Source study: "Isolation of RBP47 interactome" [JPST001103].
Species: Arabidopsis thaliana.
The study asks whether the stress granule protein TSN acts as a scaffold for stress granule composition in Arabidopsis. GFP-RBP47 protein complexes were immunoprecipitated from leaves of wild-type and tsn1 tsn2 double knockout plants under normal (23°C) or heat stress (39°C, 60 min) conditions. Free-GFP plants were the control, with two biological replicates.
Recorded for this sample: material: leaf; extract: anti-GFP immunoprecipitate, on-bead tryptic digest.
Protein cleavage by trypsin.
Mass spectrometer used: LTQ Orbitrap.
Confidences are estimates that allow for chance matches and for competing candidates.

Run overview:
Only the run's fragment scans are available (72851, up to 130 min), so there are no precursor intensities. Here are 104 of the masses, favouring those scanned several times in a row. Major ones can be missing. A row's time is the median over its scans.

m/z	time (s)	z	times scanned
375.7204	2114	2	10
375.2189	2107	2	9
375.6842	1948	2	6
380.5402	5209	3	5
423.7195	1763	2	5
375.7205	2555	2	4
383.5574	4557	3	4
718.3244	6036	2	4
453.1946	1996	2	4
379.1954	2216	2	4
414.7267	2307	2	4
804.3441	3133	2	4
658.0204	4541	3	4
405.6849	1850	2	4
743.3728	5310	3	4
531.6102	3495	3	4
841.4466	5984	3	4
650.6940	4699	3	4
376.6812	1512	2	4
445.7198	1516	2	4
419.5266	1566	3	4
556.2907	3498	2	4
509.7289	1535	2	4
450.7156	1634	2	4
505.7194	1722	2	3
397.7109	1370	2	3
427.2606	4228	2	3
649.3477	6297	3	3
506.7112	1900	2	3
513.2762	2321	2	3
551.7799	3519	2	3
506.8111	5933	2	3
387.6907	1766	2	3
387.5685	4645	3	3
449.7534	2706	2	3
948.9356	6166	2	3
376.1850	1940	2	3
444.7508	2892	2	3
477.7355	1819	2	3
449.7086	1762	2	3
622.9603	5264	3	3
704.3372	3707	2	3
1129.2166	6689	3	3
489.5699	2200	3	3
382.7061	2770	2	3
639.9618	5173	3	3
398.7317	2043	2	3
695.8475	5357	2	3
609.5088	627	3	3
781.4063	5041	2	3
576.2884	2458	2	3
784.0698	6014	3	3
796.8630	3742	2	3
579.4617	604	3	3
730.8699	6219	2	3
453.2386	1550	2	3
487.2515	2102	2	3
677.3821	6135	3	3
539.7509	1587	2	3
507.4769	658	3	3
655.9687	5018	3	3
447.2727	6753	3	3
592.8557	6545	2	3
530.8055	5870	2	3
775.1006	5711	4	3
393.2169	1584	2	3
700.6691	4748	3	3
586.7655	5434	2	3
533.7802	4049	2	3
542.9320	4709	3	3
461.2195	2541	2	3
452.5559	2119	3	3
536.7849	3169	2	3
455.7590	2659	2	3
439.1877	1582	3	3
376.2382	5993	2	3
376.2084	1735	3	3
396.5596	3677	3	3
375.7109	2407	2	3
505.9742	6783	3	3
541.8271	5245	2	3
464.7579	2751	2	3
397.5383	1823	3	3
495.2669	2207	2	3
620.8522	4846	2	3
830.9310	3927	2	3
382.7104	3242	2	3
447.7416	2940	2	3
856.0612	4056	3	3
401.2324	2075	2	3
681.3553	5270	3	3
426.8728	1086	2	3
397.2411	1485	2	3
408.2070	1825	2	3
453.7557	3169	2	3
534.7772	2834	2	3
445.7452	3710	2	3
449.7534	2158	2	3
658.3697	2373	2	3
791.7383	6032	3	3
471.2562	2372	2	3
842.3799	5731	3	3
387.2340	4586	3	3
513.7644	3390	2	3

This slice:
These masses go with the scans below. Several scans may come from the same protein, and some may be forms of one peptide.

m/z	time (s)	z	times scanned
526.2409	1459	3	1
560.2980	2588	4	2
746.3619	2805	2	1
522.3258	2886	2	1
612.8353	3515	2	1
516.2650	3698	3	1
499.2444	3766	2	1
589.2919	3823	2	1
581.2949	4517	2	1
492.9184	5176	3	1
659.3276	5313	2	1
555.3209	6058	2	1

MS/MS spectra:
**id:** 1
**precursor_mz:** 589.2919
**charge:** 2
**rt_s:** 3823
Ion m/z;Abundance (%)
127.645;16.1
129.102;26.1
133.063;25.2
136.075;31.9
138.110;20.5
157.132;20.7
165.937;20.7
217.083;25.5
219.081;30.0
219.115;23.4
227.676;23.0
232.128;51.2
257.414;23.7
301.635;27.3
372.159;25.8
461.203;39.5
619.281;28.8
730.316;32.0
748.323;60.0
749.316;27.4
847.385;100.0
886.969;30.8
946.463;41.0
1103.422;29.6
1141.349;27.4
Assignment: AEIM[Oxidation]ASEVVVGG
Probability: 99%
Labelled peaks:
133.063,y2
217.083,int. SE
219.081,int. M[Oxidation]A
232.128,y3
461.203,b4
619.281,b6
730.316,b7-H2O
748.323,b7
847.385,b8
946.463,b9

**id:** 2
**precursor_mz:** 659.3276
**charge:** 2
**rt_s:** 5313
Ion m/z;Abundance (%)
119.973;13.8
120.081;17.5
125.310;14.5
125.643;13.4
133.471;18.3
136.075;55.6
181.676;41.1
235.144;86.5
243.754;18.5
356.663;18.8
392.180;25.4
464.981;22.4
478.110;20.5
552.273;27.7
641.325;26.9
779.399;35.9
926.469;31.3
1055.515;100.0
Assignment: YVEFNLVYDR
Probability: 90%
Labelled peaks:
120.081,imm F
136.075,imm Y
235.144,a2
392.180,b3
552.273,y4
779.399,y6
926.469,y7
1055.515,y8

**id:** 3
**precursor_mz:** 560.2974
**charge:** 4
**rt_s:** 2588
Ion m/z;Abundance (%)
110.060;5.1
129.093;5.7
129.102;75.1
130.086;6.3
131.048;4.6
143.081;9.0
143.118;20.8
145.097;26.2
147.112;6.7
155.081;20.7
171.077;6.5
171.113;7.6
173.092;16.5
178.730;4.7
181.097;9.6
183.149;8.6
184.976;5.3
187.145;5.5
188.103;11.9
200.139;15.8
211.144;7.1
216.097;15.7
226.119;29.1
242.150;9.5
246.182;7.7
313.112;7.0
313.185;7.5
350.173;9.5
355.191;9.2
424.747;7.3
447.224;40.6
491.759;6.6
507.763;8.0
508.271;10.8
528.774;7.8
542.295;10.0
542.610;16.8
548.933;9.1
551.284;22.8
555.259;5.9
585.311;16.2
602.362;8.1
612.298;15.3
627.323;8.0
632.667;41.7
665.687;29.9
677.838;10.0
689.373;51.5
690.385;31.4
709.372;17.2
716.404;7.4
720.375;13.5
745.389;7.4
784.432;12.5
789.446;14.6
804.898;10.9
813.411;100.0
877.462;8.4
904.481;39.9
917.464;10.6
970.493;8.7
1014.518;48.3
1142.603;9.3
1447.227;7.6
Assignment: ATAVAAKPEEQKPNSNN[Deamidated]IQVK
Probability: 50%
Other contenders: ATAVAAKPEEQKPN[Deamidated]SNNIQVK (20%); ATAVAAKPEEQKPNSN[Deamidated]NIQVK (15%); ATAVAAKPEEQKPNSNNIQ[Deamidated]VK (10%)
Labelled peaks under the best match:
129.102,y1-H2O
130.086,y1-NH3
143.081,int. AA
143.118,int. AV-CO
145.097,a2
147.112,y1
155.081,b2-H2O
171.113,int. AV
173.092,b2
200.139,int. AK
226.119,b3-H2O
242.150,int. IQ
246.182,y2
313.185,int. AVAA
507.763,y9++
508.271,b15+++
542.610,y14+++
585.311,y15+++
602.362,y5
612.298,int. PEEQK
627.323,y11-NH3++
632.667,y17+++
665.687,y18+++
689.373,y19+++
709.372,b14-H2O++
716.404,y6
804.898,y14-NH3++
813.411,y14++
877.462,y15++
904.481,y16-NH3++
917.464,y8
1014.518,y9
1142.603,y10

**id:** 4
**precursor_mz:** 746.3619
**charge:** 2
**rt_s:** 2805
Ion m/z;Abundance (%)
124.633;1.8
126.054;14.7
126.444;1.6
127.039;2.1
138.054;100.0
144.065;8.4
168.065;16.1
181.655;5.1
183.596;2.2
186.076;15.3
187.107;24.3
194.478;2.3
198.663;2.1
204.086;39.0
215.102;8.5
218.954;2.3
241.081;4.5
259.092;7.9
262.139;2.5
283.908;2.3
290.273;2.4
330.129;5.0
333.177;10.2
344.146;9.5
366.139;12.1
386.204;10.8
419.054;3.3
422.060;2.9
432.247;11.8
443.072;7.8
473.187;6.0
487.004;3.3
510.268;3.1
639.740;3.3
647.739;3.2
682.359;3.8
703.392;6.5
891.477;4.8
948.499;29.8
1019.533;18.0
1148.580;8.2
Assignment: DVEEAGSTTAVVADK
Probability: 99%
Labelled peaks:
187.107,a2
215.102,b2
262.139,y2
330.129,int. EEA
333.177,y3
344.146,b3
432.247,y4
473.187,b4
510.268,y11++
703.392,y7
891.477,y9
948.499,y10
1019.533,y11
1148.580,y12

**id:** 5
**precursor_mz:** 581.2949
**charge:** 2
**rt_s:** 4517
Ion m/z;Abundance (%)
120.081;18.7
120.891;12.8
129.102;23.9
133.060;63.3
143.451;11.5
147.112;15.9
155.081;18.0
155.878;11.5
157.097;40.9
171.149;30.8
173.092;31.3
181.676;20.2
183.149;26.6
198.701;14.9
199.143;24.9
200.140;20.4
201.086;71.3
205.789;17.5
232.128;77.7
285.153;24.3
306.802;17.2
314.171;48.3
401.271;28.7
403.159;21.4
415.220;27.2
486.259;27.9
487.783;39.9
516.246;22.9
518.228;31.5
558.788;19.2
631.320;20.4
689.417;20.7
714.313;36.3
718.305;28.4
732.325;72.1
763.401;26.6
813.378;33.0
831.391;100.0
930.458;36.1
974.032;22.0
Relative to scan 1, this peptide measures about 15.99 Da lighter. Shared peaks include that scan's y2 and y3. Moved by the same mass: scan 1's b7 to 732.325, b8 to 831.391, b9 to 930.458.
Assignment: AEIMASEVVVGG
Probability: 99%
Labelled peaks:
129.102,int. VG-CO
133.060,y2
157.097,int. VG
171.149,int. VV-CO
173.092,a2
199.143,int. VV
201.086,b2
232.128,y3
314.171,b3
415.220,int. SEVV
516.246,b5
714.313,b7-H2O
732.325,b7
813.378,b8-H2O
831.391,b8
930.458,b9

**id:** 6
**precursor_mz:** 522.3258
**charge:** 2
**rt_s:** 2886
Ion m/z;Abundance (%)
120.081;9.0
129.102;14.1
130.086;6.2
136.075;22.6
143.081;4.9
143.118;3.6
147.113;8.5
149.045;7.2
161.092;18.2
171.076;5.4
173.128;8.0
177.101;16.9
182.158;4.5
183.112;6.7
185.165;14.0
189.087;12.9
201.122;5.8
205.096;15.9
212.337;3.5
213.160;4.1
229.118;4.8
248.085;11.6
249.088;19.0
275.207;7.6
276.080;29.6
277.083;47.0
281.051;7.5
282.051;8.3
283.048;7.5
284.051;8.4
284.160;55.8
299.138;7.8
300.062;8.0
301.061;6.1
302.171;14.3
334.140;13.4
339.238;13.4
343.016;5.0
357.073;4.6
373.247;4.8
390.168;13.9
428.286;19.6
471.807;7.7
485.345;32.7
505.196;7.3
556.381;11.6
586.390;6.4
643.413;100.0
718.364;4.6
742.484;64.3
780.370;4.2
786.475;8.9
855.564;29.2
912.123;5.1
Assignment: TSLVSAPLKK
Probability: 99%
Labelled peaks:
129.102,y1-H2O
130.086,y1-NH3
147.113,y1
161.092,a2
171.076,b2-H2O
173.128,int. SL-CO
183.112,int. SL-H2O
185.165,int. LV-CO
189.087,b2
201.122,int. SL
213.160,int. LV
275.207,y2
284.160,b3-H2O
302.171,b3
339.238,int. PLK
428.286,y8++
471.807,y9++
485.345,y4
556.381,y5
643.413,y6
742.484,y7
855.564,y8

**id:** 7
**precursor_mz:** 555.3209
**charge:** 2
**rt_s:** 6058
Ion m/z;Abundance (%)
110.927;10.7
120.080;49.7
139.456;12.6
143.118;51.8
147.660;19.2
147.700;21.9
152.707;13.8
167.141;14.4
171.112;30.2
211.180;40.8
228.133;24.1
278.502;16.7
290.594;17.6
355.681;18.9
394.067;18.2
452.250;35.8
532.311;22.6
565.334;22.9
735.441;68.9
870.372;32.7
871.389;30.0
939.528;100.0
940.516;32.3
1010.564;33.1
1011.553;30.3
Assignment: VAGFGLISFAK
Probability: 99%
Labelled peaks:
120.080,imm F
143.118,a2
171.112,b2
228.133,b3
452.250,y4
565.334,y5
735.441,y7
939.528,y9
1010.564,y10

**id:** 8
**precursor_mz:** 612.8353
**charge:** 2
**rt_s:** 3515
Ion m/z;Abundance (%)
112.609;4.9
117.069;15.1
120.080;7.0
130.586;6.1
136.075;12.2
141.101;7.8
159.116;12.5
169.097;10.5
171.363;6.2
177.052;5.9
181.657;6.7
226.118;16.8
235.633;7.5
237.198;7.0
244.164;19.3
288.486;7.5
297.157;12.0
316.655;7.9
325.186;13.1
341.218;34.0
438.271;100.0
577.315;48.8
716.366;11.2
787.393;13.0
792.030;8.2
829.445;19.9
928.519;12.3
Assignment: no reliable match

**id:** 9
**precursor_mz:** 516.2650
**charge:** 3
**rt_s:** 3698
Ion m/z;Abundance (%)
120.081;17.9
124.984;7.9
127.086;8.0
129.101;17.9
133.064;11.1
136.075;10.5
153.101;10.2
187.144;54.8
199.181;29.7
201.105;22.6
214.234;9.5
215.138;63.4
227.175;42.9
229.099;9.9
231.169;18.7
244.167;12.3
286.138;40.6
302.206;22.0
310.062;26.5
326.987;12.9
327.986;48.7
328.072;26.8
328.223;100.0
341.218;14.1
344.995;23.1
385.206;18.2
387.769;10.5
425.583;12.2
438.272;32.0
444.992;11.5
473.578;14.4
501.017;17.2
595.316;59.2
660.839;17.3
Assignment: AGPMPSFYKEPPPK via the M+1 peak
Probability: 90%
Labelled peaks:
120.081,imm F
129.101,y1-H2O
136.075,imm Y
244.167,y2
341.218,y3
438.272,y4
595.316,y10++
660.839,y11++

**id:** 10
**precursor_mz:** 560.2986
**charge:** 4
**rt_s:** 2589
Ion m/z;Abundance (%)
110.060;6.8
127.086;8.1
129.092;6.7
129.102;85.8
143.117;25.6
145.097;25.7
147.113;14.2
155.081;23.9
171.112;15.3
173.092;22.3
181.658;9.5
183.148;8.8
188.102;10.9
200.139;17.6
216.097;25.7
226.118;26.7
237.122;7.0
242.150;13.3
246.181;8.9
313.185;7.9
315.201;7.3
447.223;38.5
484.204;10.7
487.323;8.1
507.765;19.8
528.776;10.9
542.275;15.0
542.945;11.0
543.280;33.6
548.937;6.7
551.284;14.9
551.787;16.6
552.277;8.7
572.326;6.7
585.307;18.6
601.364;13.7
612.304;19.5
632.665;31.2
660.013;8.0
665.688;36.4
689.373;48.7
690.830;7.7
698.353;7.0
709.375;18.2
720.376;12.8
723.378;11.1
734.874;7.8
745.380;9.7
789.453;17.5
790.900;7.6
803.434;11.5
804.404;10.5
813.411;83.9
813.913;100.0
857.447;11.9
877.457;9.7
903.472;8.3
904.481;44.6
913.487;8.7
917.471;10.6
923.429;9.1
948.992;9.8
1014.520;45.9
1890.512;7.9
Assignment: ATAVAAKPEEQKPNSN[Deamidated]NIQVK
Probability: 80%
Other contenders: ATAVAAKPEEQKPN[Deamidated]SNNIQVK (15%)
Labelled peaks under the best match:
129.102,y1-H2O
143.117,int. AV-CO
145.097,a2
147.113,y1
155.081,b2-H2O
171.112,int. AV
173.092,b2
200.139,int. AK
226.118,b3-H2O
242.150,int. IQ
246.181,y2
313.185,int. AVAA
484.204,int. PEEQ
487.323,y4
507.765,y9++
585.307,y15+++
601.364,y5
632.665,y17+++
665.688,y18+++
689.373,y19+++
709.375,b14-H2O++
804.404,y14-H2O++
813.411,y14++
813.913,y14++ isotope
877.457,y15++
917.471,y8
1014.520,y9

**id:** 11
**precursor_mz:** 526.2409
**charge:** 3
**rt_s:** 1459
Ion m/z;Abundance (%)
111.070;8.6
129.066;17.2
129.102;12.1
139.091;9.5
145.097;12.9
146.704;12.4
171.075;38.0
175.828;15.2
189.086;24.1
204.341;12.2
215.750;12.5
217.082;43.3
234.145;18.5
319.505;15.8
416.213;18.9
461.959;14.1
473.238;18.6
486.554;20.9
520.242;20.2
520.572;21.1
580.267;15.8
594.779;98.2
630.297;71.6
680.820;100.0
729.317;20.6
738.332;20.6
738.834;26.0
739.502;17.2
Assignment: TDTANENGPKDEASK
Probability: 99%
Labelled peaks:
129.102,y1-H2O
189.086,a2
217.082,b2
234.145,y2
416.213,y8++
473.238,y9++
520.242,precursor-H2O+++
520.572,precursor-H2O+++ isotope
594.779,y11++
630.297,y12++
680.820,y13++
738.332,y14++
738.834,y14++ isotope

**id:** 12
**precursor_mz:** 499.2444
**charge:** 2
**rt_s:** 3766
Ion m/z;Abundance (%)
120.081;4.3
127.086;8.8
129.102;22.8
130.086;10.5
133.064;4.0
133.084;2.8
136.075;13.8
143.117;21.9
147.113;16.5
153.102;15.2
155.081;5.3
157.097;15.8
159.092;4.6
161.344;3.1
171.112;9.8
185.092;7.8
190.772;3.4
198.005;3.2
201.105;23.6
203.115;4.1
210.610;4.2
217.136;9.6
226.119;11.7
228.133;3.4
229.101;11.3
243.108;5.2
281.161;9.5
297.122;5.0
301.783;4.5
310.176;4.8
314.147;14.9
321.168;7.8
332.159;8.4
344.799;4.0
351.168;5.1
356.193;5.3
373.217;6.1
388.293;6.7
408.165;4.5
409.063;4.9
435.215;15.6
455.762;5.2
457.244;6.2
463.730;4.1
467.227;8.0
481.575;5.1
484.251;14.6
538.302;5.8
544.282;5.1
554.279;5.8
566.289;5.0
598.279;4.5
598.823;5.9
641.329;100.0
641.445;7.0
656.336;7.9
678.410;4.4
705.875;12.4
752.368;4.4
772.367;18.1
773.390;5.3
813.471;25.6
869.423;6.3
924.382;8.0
Assignment: AGPMPSFYK
Probability: 99%
Labelled peaks:
120.081,imm F
129.102,y1-H2O
130.086,y1-NH3
136.075,imm Y
147.113,y1
226.119,b3
310.176,y2
314.147,int. PSF-H2O
321.168,y5++
332.159,int. PSF
435.215,y7++
457.244,y3
463.730,y8++
544.282,y4
641.329,y5
772.367,y6
869.423,y7

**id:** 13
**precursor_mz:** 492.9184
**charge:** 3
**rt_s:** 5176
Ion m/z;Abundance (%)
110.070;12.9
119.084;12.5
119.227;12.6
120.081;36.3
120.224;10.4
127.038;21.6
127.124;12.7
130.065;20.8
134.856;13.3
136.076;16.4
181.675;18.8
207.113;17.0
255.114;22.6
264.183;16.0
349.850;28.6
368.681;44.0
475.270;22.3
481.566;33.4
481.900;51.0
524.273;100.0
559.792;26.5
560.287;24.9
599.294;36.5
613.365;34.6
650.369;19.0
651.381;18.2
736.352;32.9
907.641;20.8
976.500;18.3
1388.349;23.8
Assignment: NPFAPTLHFNYR
Probability: 85%
Labelled peaks:
110.070,imm H
120.081,imm F
136.076,imm Y
368.681,y5++
524.273,y8++
559.792,y9++
599.294,y4
736.352,y5

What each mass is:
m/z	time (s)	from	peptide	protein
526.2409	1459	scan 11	TDTANENGPKDEASK	WDL4
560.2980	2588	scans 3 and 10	ATAVAAKPEEQKPNSN[Deamidated]NIQVK (site uncertain)	WDL4
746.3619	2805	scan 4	DVEEAGSTTAVVADK	WDL4
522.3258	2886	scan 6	TSLVSAPLKK	WDL4
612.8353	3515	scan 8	not assigned	-
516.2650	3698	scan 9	AGPMPSFYKEPPPK via the M+1 peak	WDL4
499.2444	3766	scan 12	AGPMPSFYK	WDL4
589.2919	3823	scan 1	AEIM[Oxidation]ASEVVVGG	WDL4
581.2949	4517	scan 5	AEIMASEVVVGG	WDL4
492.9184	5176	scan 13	NPFAPTLHFNYR	CPX1 (or a close relative)
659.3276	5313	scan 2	YVEFNLVYDR	CPX1
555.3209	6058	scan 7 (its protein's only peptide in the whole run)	VAGFGLISFAK	Uncharacterized protein At2g31800 (Q9SKC0) (rests on one peptide)

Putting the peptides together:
- Scans 1, 3, 4, 5, 6, 9, 10, 11 and 12: 7 peptides of Protein WVD2-like 4 (WDL4, Q9SJ62). These scans cover residues 40-54, 147-156, 192-206, 301-314 and 400-432 of its 432 residues.
- Scans 2 and 13: 2 peptides of Coproporphyrinogen-III oxidase 1, chloroplastic (CPX1, Q9LR75). These scans cover residues 181-192 and 326-335 of its 386 residues. 1 of the peptides could also come from a close relative.